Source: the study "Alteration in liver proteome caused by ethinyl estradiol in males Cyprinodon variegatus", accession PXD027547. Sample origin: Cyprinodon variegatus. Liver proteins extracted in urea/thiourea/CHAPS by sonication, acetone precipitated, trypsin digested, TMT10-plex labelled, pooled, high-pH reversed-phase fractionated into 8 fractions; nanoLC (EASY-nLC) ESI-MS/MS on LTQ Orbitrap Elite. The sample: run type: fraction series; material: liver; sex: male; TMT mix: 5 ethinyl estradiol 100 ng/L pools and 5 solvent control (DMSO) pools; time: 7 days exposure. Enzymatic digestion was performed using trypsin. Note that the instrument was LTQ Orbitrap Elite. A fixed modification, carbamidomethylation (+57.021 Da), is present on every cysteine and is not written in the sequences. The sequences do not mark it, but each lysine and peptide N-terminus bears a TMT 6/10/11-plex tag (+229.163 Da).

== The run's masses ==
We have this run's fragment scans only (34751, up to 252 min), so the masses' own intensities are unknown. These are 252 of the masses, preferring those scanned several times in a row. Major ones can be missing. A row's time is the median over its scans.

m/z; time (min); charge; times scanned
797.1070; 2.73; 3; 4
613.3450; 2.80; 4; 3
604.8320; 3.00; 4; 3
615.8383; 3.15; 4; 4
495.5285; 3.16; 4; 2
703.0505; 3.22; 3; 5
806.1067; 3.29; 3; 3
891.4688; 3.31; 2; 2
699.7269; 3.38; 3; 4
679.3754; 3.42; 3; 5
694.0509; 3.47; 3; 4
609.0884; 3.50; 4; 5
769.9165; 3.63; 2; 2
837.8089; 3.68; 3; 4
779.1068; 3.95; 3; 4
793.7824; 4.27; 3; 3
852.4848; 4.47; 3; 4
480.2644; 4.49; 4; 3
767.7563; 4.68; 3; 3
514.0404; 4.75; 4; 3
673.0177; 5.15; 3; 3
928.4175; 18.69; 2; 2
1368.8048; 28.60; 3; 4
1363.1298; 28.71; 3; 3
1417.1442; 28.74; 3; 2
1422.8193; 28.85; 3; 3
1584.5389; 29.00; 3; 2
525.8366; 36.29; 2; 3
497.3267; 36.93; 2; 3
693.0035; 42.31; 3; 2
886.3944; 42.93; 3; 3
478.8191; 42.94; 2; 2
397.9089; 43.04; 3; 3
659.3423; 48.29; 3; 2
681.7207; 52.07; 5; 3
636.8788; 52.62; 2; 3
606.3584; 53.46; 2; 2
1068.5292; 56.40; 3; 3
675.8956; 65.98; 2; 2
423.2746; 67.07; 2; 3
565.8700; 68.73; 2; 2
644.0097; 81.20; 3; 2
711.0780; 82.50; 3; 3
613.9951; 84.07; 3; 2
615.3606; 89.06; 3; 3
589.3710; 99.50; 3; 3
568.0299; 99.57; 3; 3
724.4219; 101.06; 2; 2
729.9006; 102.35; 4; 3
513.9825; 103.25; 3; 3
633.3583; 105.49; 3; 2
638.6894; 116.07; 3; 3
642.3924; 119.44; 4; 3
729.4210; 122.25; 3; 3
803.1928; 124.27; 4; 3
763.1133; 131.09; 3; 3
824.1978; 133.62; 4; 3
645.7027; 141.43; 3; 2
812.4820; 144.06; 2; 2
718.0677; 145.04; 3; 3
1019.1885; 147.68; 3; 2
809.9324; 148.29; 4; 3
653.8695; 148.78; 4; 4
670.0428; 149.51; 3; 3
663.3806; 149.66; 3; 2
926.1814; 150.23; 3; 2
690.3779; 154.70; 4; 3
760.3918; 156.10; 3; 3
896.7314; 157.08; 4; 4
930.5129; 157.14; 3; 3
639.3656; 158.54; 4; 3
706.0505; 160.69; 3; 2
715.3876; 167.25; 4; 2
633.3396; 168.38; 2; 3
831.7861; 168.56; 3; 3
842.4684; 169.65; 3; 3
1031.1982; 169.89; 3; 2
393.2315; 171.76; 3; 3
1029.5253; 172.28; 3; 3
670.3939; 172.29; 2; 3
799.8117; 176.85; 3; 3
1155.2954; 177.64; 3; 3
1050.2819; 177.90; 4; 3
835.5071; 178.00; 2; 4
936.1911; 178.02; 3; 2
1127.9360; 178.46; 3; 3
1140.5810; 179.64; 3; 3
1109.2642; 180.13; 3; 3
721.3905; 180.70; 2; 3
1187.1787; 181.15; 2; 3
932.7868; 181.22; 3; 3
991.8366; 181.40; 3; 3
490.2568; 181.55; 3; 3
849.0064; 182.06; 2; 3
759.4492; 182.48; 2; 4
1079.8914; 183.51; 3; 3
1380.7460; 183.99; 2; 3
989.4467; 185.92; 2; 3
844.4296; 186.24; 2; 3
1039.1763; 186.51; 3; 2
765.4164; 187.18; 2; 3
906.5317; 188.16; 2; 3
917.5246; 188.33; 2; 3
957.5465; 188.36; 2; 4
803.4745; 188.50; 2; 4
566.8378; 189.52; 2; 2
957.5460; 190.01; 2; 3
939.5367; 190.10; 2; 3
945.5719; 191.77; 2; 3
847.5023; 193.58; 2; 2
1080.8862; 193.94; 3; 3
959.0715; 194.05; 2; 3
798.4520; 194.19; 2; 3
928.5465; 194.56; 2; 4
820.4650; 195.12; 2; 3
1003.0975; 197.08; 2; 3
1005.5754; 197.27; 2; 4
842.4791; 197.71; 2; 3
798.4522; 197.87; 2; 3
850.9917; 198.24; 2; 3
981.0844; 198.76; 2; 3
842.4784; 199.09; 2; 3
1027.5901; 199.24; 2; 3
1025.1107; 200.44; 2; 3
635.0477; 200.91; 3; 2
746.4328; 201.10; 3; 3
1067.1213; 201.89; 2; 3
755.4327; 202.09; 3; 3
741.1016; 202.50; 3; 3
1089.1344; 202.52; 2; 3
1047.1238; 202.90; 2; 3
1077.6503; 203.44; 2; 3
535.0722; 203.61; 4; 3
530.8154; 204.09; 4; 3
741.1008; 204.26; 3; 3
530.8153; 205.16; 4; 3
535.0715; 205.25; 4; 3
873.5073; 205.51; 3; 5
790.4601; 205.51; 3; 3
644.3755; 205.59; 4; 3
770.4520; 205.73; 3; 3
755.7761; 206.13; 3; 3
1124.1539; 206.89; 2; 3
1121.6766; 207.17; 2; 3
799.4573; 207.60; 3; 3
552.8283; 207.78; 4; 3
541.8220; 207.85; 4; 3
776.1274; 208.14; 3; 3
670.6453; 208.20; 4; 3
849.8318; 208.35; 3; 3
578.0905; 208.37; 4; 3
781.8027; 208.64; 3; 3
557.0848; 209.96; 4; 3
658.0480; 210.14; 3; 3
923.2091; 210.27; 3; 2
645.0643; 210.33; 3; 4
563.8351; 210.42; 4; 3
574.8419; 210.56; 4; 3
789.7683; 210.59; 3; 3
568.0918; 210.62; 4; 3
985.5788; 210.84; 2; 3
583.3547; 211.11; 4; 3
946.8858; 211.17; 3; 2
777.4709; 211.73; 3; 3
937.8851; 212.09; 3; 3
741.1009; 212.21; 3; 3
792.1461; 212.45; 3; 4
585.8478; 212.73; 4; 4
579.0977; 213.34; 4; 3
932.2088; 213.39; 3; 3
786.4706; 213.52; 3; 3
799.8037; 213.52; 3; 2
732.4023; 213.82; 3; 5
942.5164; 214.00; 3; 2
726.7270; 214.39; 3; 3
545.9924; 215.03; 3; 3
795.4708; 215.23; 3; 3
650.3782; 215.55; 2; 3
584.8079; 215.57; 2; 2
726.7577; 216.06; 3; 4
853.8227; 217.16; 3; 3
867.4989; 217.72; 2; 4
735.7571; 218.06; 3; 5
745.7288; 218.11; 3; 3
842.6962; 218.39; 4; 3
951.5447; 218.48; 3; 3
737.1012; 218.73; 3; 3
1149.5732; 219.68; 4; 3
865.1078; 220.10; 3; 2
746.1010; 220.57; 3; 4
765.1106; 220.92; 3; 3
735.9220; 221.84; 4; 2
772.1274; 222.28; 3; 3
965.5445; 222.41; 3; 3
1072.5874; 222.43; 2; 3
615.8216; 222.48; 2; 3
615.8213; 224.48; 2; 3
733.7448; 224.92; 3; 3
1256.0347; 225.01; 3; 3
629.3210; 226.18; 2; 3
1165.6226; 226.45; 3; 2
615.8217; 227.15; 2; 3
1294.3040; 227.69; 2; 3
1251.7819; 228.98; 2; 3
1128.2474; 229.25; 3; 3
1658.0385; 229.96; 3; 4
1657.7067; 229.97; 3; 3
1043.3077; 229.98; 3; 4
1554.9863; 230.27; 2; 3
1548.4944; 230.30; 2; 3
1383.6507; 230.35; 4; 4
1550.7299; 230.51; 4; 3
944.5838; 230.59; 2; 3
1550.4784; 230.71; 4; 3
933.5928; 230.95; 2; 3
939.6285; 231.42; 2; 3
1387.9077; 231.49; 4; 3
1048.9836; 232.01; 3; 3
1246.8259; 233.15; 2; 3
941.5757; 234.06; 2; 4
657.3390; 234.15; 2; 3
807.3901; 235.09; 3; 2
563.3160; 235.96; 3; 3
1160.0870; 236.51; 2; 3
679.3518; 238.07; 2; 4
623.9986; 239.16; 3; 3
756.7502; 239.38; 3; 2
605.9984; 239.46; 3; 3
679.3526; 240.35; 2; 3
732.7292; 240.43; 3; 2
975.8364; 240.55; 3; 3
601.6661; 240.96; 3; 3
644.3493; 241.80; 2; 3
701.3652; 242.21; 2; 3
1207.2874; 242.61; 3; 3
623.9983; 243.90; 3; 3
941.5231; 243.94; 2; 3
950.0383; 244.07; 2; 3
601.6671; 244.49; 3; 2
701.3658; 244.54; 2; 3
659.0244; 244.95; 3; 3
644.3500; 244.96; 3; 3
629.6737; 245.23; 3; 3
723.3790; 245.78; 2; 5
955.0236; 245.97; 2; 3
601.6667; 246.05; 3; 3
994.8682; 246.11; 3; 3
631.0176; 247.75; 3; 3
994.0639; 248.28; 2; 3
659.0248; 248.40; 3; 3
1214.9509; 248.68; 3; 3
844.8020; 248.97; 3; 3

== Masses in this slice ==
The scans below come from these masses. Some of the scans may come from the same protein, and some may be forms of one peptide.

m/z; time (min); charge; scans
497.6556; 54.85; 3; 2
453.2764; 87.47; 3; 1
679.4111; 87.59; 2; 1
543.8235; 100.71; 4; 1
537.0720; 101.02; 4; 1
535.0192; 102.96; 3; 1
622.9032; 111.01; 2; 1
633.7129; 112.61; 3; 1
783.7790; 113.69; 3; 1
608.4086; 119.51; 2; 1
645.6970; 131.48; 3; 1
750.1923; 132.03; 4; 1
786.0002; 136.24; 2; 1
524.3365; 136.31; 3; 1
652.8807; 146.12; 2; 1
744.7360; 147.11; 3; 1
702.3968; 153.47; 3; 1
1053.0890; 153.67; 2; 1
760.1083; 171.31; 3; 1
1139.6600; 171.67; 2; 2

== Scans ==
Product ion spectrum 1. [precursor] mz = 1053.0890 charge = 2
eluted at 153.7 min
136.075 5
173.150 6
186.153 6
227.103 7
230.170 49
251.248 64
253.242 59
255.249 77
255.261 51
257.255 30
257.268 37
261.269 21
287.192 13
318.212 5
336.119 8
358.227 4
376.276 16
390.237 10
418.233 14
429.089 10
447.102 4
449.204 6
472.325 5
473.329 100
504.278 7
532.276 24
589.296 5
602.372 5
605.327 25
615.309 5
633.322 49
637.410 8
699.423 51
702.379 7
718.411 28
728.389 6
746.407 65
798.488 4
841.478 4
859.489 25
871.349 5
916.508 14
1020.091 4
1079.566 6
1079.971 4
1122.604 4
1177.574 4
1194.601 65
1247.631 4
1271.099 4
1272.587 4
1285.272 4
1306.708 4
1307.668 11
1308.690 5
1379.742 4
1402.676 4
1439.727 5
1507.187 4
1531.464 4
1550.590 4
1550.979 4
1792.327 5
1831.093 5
Matches:
* GMNTLIGYDLVPEPK: secure
Fragment assignments:
y_2	473.33
b_9	1194.60
b_5	746.41
y_4	699.42
b_4	633.32
intact tag	230.17
a_5	718.41
b_6	859.49
a_4	605.33
b_3	532.28
y_1	376.28
b_2	418.23
b_7	916.51
b_1	287.19
b_10	1307.67
a_2	390.24
internal GYD	336.12
internal PE	227.10
a_3	504.28
internal IGYD	449.20
b_5-H2O	728.39
b_8	1079.57
y_3	602.37
imm. Y	136.08
b_4-H2O	615.31
b_6-H2O	841.48
y_5	798.49
b_9-NH3	1177.57

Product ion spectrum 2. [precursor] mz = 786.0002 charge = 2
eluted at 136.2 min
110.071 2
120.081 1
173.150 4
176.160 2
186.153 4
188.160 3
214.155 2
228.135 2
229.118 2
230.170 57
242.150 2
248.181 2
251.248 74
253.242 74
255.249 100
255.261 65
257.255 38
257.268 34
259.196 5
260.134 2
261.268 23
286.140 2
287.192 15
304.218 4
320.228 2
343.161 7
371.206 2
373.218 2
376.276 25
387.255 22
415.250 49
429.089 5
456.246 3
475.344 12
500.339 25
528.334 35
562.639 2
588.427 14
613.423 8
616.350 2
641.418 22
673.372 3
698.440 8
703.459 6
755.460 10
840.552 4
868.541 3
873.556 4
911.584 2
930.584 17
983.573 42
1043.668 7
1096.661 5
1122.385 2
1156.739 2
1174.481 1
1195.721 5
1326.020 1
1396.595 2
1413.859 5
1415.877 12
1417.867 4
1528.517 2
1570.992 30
Matches:
* GQLIGGLDIVK: secure
Fragment assignments:
intact tag	230.17
b_2	415.25
b_8	983.57
b_3	528.33
precursor	1570.99
a_3	500.34
y_1	376.28
a_2	387.26
b_4	641.42
y_7	930.58
b_1	287.19
y_3	588.43
y_2	475.34
b_6	755.46
a_4	613.42
b_5	698.44
internal GGLD	343.16
y_8	1043.67
y_4	703.46
b_9	1096.66
b_10	1195.72
a_1	259.20
a_7	840.55
y_6	873.56
b_7	868.54
internal GLD	286.14
internal IGG	228.14

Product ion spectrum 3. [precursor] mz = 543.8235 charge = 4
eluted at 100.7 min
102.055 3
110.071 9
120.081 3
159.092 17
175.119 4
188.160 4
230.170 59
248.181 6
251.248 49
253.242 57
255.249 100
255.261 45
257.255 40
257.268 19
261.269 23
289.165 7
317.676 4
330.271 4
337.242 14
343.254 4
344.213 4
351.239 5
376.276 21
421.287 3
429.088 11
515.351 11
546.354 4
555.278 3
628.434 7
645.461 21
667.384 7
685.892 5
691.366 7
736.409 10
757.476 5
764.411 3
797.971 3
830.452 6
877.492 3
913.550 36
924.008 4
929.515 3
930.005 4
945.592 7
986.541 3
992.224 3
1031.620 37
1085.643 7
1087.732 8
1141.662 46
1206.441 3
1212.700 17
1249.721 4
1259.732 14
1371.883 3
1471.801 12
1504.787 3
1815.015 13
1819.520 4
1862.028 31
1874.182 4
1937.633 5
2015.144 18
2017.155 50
Matches:
* NKPDIDAWELRK: secure
Fragment assignments:
intact tag	230.17
b_6	1141.66
y_6	1031.62
b_4	913.55
y_1	376.28
y_3	645.46
b_7	1212.70
imm. W	159.09
y_8	1259.73
y_10	1471.80
y_2-NH3	515.35
y_10++	736.41
y_3-NH3	628.43
y_4-NH3	757.48
b_2++	351.24
b_1	344.21
b_9++	764.41
imm. E	102.06

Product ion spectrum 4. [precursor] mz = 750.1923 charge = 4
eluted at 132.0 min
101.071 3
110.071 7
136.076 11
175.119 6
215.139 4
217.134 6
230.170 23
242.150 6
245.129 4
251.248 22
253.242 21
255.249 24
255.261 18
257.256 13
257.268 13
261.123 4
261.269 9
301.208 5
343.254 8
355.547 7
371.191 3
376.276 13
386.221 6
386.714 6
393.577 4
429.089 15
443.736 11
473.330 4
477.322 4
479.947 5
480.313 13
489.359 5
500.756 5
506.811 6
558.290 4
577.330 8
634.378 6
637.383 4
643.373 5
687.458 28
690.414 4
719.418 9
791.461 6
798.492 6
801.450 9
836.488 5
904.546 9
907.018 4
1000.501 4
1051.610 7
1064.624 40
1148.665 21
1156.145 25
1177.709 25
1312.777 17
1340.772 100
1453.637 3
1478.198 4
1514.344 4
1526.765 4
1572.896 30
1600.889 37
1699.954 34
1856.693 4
Matches:
* AGPHKDIYPYVIQELQPTLK: secure
Fragment assignments:
b_8	1340.77
b_6	1064.62
b_10	1600.89
b_11	1699.95
a_10	1572.90
y_4	687.46
b_7	1177.71
b_16++	1156.15
intact tag	230.17
a_8	1312.78
y_1	376.28
imm. Y	136.08
b_9++	719.42
b_6+++	355.55
imm. H	110.07
y_5-NH3	798.49
internal IQ	242.15
b_9+++	479.95
y_2	489.36
b_1	301.21
b_12++	907.02
internal YP	261.12
internal TL	215.14
imm. Q	101.07
internal IQE	371.19
Looks chimeric with: IHYENNTPFLTITSITR/3 at m/z 750.41, with y_1 175.12, b_2 480.31, y_5 577.33, b_3 643.37, y_6 690.41, y_7 791.46, y_8 904.55, b_6 1000.50, y_9 1051.61, y_10 1148.67

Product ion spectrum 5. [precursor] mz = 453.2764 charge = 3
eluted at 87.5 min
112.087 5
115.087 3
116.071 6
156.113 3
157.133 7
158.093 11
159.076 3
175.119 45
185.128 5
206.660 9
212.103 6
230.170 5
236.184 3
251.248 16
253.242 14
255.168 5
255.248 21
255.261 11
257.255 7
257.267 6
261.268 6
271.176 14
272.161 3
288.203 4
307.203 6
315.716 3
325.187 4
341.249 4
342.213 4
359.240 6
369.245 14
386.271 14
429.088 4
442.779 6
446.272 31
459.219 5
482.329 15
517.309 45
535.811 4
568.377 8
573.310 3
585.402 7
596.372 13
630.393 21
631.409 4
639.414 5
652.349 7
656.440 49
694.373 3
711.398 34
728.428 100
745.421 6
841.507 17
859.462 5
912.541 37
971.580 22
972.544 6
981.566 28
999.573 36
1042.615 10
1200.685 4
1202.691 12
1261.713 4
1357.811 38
Matches:
* RLNDLASAIR: secure
Fragment assignments:
b_4	728.43
y_5	517.31
y_1	175.12
precursor	1357.81
b_6	912.54
b_7	999.57
b_4-NH3	711.40
y_4	446.27
b_7-H2O	981.57
a_7	971.58
y_6	630.39
b_5	841.51
b_2-NH3	482.33
b_1	386.27
y_2-NH3	271.18
b_3-NH3	596.37
y_1-NH3	158.09
internal LA-CO	157.13
a_3	585.40
b_3++	307.20
y_3	359.24
y_9	972.54
y_7	745.42
internal LA	185.13
intact tag	230.17
y_8	859.46
imm. R-NH3	112.09
y_2	288.20
b_8++	535.81
y_3-NH3	342.21
internal AS	159.08
internal LAS	272.16

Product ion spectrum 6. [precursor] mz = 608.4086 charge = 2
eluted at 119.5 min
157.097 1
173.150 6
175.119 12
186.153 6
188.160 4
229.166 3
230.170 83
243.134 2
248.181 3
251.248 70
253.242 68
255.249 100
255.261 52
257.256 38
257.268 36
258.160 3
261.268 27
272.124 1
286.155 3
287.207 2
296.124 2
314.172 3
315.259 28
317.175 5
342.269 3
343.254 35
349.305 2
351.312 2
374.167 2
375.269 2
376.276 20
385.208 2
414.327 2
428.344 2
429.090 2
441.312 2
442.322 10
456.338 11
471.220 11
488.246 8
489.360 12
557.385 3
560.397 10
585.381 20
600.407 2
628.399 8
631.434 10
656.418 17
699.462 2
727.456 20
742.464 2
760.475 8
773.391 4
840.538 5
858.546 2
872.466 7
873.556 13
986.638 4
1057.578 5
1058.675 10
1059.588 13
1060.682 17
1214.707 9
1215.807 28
Matches:
* ILEAALK: secure
Fragment assignments:
intact tag	230.17
b_1	343.25
precursor	1215.81
a_1	315.26
b_3	585.38
b_5	727.46
y_1	376.28
b_4	656.42
y_6	873.56
y_2	489.36
b_2	456.34
y_4	631.43
y_3	560.40
y_5	760.48
b_6	840.54
a_3	557.39
internal LEA	314.17
a_2	428.34
a_5	699.46
internal LEAA	385.21
y_5-H2O	742.46
internal EAA	272.12
Looks chimeric with: LVWVPSER/2 at m/z 607.86, with y_1 175.12, b_2 442.32, y_4 488.25, b_3 628.40, y_6 773.39, y_7 872.47

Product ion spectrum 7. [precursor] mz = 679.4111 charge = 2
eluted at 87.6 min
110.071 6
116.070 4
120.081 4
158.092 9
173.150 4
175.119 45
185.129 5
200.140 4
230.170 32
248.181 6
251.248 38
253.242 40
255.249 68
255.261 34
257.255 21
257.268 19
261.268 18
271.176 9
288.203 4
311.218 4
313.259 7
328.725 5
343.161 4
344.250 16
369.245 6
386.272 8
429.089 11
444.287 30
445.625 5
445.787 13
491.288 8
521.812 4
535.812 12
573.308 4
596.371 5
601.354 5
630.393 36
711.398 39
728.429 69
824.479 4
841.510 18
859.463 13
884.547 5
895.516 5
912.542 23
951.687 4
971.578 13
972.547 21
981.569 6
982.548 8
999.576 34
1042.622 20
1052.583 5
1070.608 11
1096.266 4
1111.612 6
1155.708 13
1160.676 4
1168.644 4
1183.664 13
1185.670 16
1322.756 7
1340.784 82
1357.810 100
The same neutral mass as scan 5, at another charge and at about the same time. Recurring here: that scan's b_6, b_7, b_8++, y_1, y_2, y_6, y_8 and y_9.
Matches:
* RLNDLASAIR: secure
Fragment assignments:
precursor	1357.81
b_4	728.43
y_1	175.12
b_4-NH3	711.40
y_6	630.39
b_7	999.58
intact tag	230.17
b_6	912.54
y_9	972.55
a_8	1042.62
b_5	841.51
y_8	859.46
a_7	971.58
b_8++	535.81
b_8	1070.61
y_2-NH3	271.18
y_1-NH3	158.09
b_7-NH3	982.55
b_1	386.27
b_7-H2O++	491.29
b_7-H2O	981.57
b_6-NH3	895.52
a_6	884.55
b_3-NH3	596.37
internal LND	343.16
b_5-NH3	824.48
y_2	288.20

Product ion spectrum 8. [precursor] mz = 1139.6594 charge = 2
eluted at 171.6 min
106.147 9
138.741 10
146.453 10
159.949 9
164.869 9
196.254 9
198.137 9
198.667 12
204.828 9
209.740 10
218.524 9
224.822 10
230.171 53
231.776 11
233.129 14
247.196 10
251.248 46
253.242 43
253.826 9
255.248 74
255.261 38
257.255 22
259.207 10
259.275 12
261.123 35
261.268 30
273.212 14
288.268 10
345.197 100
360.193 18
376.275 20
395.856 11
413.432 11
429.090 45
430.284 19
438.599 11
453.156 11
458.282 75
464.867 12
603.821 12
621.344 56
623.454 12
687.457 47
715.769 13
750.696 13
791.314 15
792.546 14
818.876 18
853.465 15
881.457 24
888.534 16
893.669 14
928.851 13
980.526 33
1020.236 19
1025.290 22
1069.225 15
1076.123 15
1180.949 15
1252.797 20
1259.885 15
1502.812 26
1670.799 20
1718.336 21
Compared with scan 4, the neutral mass is about 719.44 Da lighter. Recurring here: that scan's y_1 and y_4. Shifted by that mass: that scan's b_6 to 345.20 (b_1 here), b_7 to 458.28 (b_2 here), b_8 to 621.34 (b_3 here), b_10 to 881.46 (b_5 here), b_11 to 980.53 (b_6 here).
Matches:
* DIYPYVIQELQPTLK: secure
Fragment assignments:
b_1	345.20
b_2	458.28
b_3	621.34
intact tag	230.17
y_4	687.46
b_6	980.53
b_5	881.46
y_1	376.28
a_2	430.28
internal PYV	360.19
a_5	853.47

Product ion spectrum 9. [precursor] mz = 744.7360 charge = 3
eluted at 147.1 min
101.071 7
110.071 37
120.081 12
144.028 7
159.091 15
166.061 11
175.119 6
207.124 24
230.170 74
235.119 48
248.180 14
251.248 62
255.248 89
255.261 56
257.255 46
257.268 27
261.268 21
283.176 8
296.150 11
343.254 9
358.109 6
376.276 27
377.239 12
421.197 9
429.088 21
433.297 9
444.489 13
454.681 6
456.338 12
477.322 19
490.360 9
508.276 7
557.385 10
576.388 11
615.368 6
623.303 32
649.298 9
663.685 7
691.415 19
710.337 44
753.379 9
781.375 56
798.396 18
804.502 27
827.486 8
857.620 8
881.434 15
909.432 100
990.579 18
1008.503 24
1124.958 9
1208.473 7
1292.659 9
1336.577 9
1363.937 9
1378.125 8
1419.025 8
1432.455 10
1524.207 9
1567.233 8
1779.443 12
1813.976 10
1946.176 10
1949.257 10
Matches:
* FMDSAQVPHWLDVTK: secure
Fragment assignments:
b_6	909.43
intact tag	230.17
b_5	781.38
b_4	710.34
imm. H	110.07
b_3	623.30
y_1	376.28
y_5	804.50
b_7	1008.50
y_2	477.32
y_4	691.42
y_6	990.58
a_6	881.43
imm. W	159.09
b_1	377.24
imm. F	120.08
y_3	576.39
a_5	753.38
internal PHW	421.20
b_2	508.28
imm. Q	101.07

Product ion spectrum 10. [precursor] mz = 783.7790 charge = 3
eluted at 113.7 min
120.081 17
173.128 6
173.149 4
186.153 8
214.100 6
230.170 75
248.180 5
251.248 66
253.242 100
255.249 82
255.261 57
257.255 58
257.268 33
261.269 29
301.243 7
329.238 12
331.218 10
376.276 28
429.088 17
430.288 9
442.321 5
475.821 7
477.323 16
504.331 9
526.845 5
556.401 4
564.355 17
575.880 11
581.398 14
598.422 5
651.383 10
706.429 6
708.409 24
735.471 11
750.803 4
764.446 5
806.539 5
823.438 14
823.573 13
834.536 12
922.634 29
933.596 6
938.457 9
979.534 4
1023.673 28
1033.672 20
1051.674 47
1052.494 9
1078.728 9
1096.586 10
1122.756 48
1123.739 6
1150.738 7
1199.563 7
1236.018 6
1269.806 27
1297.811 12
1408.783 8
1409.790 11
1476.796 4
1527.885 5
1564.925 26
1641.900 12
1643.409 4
Matches:
* VLRPGVVTVFNDDGSSTK: secure
Fragment assignments:
intact tag	230.17
a_9	1122.76
b_8	1051.67
y_1	376.28
y_5	708.41
b_8-H2O	1033.67
y_3	564.36
imm. F	120.08
y_2	477.32
b_3-NH3	581.40
y_6	823.44
b_10	1297.81
b_13	1641.90
b_6-NH3	834.54
b_1	329.24
b_9++	575.88
b_5-NH3	735.47
y_4	651.38
y_8	1052.49
y_7	938.46
y_9	1199.56
b_9	1150.74
b_7++	475.82
a_1	301.24
b_7-NH3	933.60
b_11++	706.43
b_2	442.32
b_3	598.42

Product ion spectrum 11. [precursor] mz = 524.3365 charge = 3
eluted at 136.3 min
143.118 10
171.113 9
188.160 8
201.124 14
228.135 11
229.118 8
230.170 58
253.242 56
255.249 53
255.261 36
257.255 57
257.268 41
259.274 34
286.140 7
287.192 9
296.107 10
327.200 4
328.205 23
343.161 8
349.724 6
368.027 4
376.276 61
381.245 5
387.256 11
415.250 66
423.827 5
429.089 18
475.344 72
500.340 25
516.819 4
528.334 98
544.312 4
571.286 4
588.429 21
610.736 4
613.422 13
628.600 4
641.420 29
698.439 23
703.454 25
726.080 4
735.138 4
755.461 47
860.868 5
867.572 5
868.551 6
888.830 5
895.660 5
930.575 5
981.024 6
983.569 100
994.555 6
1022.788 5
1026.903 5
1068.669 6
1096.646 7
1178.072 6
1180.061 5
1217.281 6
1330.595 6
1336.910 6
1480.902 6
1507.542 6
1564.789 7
The same neutral mass as scan 2, at another charge and at about the same time. The peaks in common include scan 2's b_7, b_8, b_9, y_1, y_2, y_3, y_4 and y_7.
Matches:
* GQLIGGLDIVK: secure
Fragment assignments:
b_8	983.57
b_3	528.33
y_2	475.34
b_2	415.25
y_1	376.28
intact tag	230.17
b_6	755.46
b_4	641.42
a_3	500.34
y_4	703.45
b_5	698.44
y_3	588.43
internal LD-CO	201.12
a_4	613.42
a_2	387.26
internal IGG	228.14
internal IG-CO	143.12
internal IG	171.11
b_1	287.19
internal LD	229.12
internal GGLD	343.16
b_9	1096.65
internal GLD	286.14
b_7	868.55
y_7	930.58

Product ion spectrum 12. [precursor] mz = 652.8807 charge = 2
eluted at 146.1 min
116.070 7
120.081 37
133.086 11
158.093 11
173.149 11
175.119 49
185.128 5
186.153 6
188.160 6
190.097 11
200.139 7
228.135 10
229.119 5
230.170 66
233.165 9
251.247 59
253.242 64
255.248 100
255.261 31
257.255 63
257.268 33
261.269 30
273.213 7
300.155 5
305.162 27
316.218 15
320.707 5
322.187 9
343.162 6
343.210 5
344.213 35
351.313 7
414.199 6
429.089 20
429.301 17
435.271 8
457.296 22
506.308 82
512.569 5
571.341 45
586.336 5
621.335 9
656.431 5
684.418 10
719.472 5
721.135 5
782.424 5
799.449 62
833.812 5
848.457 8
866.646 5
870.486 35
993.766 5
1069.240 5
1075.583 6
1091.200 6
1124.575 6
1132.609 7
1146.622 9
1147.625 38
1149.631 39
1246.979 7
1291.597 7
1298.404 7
Matches:
* NINIDALFR: secure
Fragment assignments:
y_4	506.31
intact tag	230.17
b_5	799.45
y_1	175.12
b_3	571.34
imm. F	120.08
b_6	870.49
b_1	344.21
y_2-NH3	305.16
b_2	457.30
a_2	429.30
a_1	316.22
y_1-NH3	158.09
b_4	684.42
y_2	322.19
y_5	621.34
y_3	435.27
y_7	848.46
internal NID	343.16
internal NIDA	414.20
internal IDA	300.16
a_4	656.43
b_5-NH3	782.42

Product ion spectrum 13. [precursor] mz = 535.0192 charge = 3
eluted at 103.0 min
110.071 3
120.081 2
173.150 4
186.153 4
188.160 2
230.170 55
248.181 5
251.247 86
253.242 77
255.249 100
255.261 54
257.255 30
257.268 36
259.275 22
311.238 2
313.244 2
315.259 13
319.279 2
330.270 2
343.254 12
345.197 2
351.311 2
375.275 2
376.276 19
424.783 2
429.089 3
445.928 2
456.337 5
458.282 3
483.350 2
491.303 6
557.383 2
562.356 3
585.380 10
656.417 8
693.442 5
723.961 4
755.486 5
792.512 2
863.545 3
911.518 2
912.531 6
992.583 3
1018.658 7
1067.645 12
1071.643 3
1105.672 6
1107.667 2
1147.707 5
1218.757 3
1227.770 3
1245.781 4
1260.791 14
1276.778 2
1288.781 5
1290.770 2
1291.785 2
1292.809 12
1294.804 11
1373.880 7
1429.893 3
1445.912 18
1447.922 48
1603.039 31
Matches:
* ILEAVKDK: probable
Fragment assignments:
intact tag	230.17
precursor	1603.04
y_1	376.28
y_7	1260.79
a_1	315.26
b_1	343.25
b_3	585.38
b_4	656.42
y_5	1018.66
y_2	491.30
b_5	755.49
y_6	1147.71
b_2	456.34
b_7	1227.77
y_3++	424.78
a_3	557.38

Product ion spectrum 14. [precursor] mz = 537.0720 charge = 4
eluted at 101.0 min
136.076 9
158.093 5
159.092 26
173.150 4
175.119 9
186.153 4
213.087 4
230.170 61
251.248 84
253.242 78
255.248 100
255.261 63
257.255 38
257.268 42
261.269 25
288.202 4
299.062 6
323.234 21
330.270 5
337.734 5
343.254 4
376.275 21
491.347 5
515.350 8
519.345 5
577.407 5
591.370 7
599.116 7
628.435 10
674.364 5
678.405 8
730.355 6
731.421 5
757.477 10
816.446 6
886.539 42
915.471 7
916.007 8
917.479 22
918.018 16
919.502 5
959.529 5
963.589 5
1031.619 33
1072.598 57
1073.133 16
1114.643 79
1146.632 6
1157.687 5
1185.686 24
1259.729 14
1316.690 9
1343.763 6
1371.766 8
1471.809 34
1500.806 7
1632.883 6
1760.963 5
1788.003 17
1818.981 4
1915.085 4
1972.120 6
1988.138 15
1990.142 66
Matches:
* SKPDIDAWELRK: secure
Fragment assignments:
b_6	1114.64
intact tag	230.17
b_4	886.54
y_10	1471.81
y_6	1031.62
imm. W	159.09
b_7	1185.69
y_3++	323.23
y_1	376.28
precursor++	1073.13
y_8	1259.73
y_3-NH3	628.44
y_4-NH3	757.48
y_2-NH3	515.35
b_8	1371.77
b_9	1500.81
a_8	1343.76
a_7	1157.69
b_2++	337.73

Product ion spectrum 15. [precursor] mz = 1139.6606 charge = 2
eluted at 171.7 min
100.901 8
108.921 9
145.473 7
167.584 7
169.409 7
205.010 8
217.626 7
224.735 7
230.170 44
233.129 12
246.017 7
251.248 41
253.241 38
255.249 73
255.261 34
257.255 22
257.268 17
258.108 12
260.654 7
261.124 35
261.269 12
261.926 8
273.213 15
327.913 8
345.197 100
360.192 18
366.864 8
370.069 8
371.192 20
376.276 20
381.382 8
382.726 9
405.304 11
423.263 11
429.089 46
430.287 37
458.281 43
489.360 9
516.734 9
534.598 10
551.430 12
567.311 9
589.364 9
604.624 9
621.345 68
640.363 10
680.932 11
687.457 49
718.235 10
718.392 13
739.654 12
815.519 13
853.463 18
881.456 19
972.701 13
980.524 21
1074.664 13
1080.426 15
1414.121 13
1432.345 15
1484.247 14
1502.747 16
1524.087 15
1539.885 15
Same precursor as scan 8 and at about the same time. The peaks in common include scan 8's b_1, b_2, b_3, b_5, b_6, y_1 and y_4.
Matches:
* DIYPYVIQELQPTLK: secure
Fragment assignments:
b_1	345.20
b_3	621.35
y_4	687.46
intact tag	230.17
b_2	458.28
a_2	430.29
b_6	980.52
y_1	376.28
internal IQE	371.19
b_5	881.46
a_5	853.46
internal PYV	360.19
b_4	718.39
y_5	815.52
y_2	489.36

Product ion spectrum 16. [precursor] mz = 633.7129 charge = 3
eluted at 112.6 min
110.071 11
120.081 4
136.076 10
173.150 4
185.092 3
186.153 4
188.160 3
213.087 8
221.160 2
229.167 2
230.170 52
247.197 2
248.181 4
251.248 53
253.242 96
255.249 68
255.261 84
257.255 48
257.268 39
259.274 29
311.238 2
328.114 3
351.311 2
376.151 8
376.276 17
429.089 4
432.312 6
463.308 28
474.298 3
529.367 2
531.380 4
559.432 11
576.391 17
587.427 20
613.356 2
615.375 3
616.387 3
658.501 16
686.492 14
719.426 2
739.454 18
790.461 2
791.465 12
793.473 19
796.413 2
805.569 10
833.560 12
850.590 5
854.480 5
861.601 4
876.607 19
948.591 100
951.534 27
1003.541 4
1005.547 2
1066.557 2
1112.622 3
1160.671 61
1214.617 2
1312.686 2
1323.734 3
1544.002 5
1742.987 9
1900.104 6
Matches:
* KVFDPDYLSK: secure
Fragment assignments:
b_4	948.59
b_6	1160.67
intact tag	230.17
y_2	463.31
y_6	951.53
b_1	587.43
y_4	739.45
y_3	576.39
y_1	376.28
a_2	658.50
b_2	686.49
b_3	833.56
a_1	559.43
imm. Y	136.08
a_3	805.57
internal PDY	376.15
y_5	854.48
imm. F	120.08
b_7	1323.73
internal DPD	328.11
y_9	1312.69
y_7	1066.56

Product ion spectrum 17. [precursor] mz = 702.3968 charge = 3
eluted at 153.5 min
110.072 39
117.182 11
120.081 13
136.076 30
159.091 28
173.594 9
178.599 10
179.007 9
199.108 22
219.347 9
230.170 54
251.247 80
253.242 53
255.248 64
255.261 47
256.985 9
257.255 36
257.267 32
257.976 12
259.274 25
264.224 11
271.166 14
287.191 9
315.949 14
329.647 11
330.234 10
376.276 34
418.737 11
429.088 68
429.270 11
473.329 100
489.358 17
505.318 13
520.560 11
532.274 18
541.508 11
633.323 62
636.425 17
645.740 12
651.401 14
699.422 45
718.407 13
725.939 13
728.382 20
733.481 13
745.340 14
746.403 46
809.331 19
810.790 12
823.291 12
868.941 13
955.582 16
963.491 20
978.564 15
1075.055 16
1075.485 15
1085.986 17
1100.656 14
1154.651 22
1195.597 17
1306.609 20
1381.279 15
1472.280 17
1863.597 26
The same neutral mass as scan 1, in a different charge state and at about the same time. Shared peaks include that scan's b_1, b_3, b_4, b_5, y_1, y_2 and y_4.
Matches:
* GMNTLIGYDLVPEPK: secure
Fragment assignments:
y_2	473.33
b_4	633.32
intact tag	230.17
b_5	746.40
y_4	699.42
y_1	376.28
imm. Y	136.08
b_3	532.27
a_5	718.41
b_1	287.19

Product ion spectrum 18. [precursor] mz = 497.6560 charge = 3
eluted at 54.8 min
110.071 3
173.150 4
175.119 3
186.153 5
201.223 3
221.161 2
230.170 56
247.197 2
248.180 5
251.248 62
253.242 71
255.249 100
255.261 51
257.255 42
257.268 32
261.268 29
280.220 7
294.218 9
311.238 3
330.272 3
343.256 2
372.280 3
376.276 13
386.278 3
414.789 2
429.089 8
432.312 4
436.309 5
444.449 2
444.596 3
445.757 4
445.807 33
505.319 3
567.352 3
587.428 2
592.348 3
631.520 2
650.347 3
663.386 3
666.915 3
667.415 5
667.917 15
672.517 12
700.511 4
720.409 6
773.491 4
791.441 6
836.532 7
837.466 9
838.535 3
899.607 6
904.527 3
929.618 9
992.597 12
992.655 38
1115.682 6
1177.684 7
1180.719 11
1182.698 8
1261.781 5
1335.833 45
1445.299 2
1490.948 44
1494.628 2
Matches:
* KAIGASEK: probable
* KIAGASEK: outside chance
Fragment assignments under the best match:
intact tag	230.17
precursor	1490.95
y_1	376.28
b_1++	294.22
y_5	720.41
b_7	1115.68
b_5	899.61
y_3	592.35
y_4	663.39
b_3++	386.28
y_2	505.32
y_7	904.53
b_4++	414.79
b_1	587.43

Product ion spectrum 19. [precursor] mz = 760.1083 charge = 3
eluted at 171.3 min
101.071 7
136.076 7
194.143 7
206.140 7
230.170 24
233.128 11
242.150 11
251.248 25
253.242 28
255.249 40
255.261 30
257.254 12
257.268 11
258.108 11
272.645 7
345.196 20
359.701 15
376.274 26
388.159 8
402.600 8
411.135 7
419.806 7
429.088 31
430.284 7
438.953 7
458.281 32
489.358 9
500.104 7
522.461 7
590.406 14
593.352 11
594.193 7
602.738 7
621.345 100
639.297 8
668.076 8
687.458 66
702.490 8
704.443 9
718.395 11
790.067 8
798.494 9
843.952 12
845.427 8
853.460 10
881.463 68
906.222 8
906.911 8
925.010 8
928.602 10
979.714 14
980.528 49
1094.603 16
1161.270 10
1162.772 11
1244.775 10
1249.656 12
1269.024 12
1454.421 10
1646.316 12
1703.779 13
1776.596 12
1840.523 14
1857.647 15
Same neutral mass as scan 8, in a different charge state and at about the same time. Recurring here: that scan's b_1, b_2, b_3, b_5, b_6, y_1 and y_4.
Matches:
* DIYPYVIQELQPTLK: secure
Fragment assignments:
b_3	621.35
b_5	881.46
y_4	687.46
b_6	980.53
b_2	458.28
y_1	376.27
intact tag	230.17
b_1	345.20
y_3	590.41
internal IQ	242.15
b_4	718.40
internal QE	258.11
y_8++	593.35
a_5	853.46
y_6	928.60
y_5-NH3	798.49
y_2	489.36
imm. Y	136.08
imm. Q	101.07
a_2	430.28

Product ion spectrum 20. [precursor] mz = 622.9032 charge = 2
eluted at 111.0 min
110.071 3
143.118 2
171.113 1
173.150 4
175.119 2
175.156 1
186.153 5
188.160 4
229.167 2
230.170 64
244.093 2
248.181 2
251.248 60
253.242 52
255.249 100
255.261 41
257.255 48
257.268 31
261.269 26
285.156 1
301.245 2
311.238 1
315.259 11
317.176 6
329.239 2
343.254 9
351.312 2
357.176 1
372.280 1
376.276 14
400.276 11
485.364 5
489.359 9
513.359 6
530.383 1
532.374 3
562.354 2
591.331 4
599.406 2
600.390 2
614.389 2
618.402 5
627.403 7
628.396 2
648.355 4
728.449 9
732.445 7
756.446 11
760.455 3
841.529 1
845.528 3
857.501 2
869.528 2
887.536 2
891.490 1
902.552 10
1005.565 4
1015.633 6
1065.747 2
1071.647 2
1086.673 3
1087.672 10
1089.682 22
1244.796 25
Matches:
* LGLNELK: probable
Fragment assignments:
intact tag	230.17
precursor	1244.80
y_1	376.28
a_1	315.26
b_2	400.28
b_5	756.45
y_6	902.55
a_5	728.45
b_1	343.25
y_2	489.36
y_4	732.45
b_4	627.40
b_3	513.36
a_3	485.36
y_3	618.40
y_5	845.53
b_6	869.53
y_3-H2O	600.39
precursor-NH3++	614.39
a_4	599.41
a_6	841.53
a_2	372.28

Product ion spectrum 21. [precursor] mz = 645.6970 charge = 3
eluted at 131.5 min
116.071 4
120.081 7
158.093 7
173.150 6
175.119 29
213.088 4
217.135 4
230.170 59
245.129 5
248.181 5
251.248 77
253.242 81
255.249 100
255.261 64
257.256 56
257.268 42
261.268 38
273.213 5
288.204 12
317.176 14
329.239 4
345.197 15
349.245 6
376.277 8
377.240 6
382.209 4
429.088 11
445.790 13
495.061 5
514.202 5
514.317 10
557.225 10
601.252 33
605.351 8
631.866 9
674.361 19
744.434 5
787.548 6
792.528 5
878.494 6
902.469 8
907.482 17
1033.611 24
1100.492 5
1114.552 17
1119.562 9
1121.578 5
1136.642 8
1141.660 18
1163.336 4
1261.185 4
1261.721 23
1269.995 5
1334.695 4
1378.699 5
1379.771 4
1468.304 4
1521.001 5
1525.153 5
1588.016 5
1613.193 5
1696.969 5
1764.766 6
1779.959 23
Matches:
* FSKPDIDAWELR: secure
Fragment assignments:
intact tag	230.17
y_1	175.12
b_5	1033.61
b_7	1261.72
y_5	674.36
y_9	1114.55
y_2	288.20
y_7	902.47
y_1-NH3	158.09
imm. F	120.08
a_1	349.25
b_1	377.24

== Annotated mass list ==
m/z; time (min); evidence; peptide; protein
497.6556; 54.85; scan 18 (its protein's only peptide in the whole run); KAIGASEK; Antigen peptide transporter 1 (A0A3Q2DAX1) (rests on one peptide)
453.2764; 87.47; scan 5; RLNDLASAIR; Cytochrome c oxidase subunit 5A, mitochondrial (A0A3Q2CMB4)
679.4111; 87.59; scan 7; RLNDLASAIR; Cytochrome c oxidase subunit 5A, mitochondrial (A0A3Q2CMB4)
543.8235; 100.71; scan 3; NKPDIDAWELRK; Cytochrome c oxidase subunit 5A, mitochondrial (A0A3Q2CMB4)
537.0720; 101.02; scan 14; SKPDIDAWELRK; a variant or close relative of Cytochrome c oxidase subunit 5A, mitochondrial (A0A3Q2CMB4)
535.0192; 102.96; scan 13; ILEAVKDK; Cytochrome c oxidase subunit 5A, mitochondrial (A0A3Q2CMB4)
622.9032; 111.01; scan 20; LGLNELK; ATP-binding cassette, sub-family D (ALD), member 3a (A0A3Q2CX80)
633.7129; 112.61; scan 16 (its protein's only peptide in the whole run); KVFDPDYLSK; Acid ceramidase N-terminal domain-containing protein (A0A3Q2DD85) (rests on one peptide)
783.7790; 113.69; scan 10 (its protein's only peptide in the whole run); VLRPGVVTVFNDDGSSTK; ATP synthase F(1) complex subunit delta, mitochondrial (A0A3Q2E3D0) (rests on one peptide)
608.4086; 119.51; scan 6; ILEAALK; Cytochrome c oxidase subunit 5A, mitochondrial (A0A3Q2CMB4)
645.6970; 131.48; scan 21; FSKPDIDAWELR; a variant or close relative of Cytochrome c oxidase subunit 5A, mitochondrial (A0A3Q2CMB4)
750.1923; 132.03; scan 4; AGPHKDIYPYVIQELQPTLK; Cytochrome c oxidase subunit 5A, mitochondrial (A0A3Q2CMB4)
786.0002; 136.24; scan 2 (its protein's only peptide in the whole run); GQLIGGLDIVK; Glutaredoxin 3 (A0A3Q2DER2) (rests on one peptide)
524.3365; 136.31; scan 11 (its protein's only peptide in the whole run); GQLIGGLDIVK; Glutaredoxin 3 (A0A3Q2DER2) (rests on one peptide)
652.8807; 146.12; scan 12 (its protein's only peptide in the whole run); NINIDALFR; Testis enhanced gene transcript (BAX inhibitor 1) (A0A3Q2E323) (rests on one peptide)
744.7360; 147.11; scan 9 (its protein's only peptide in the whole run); FMDSAQVPHWLDVTK; Band 4.1-like protein 5 (A0A3Q2DXD9) (rests on one peptide)
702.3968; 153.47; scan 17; GMNTLIGYDLVPEPK; Cytochrome c oxidase subunit 5A, mitochondrial (A0A3Q2CMB4)
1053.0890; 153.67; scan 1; GMNTLIGYDLVPEPK; Cytochrome c oxidase subunit 5A, mitochondrial (A0A3Q2CMB4)
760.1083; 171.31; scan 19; DIYPYVIQELQPTLK; Cytochrome c oxidase subunit 5A, mitochondrial (A0A3Q2CMB4)
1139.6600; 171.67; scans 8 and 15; DIYPYVIQELQPTLK; Cytochrome c oxidase subunit 5A, mitochondrial (A0A3Q2CMB4)

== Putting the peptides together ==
- Scans 1, 3, 4, 5, 6, 7, 8, 13, 14, 15, 17, 19 and 21: 9 peptides of Cytochrome c oxidase subunit 5A, mitochondrial (A0A3Q2CMB4) or of its close relatives.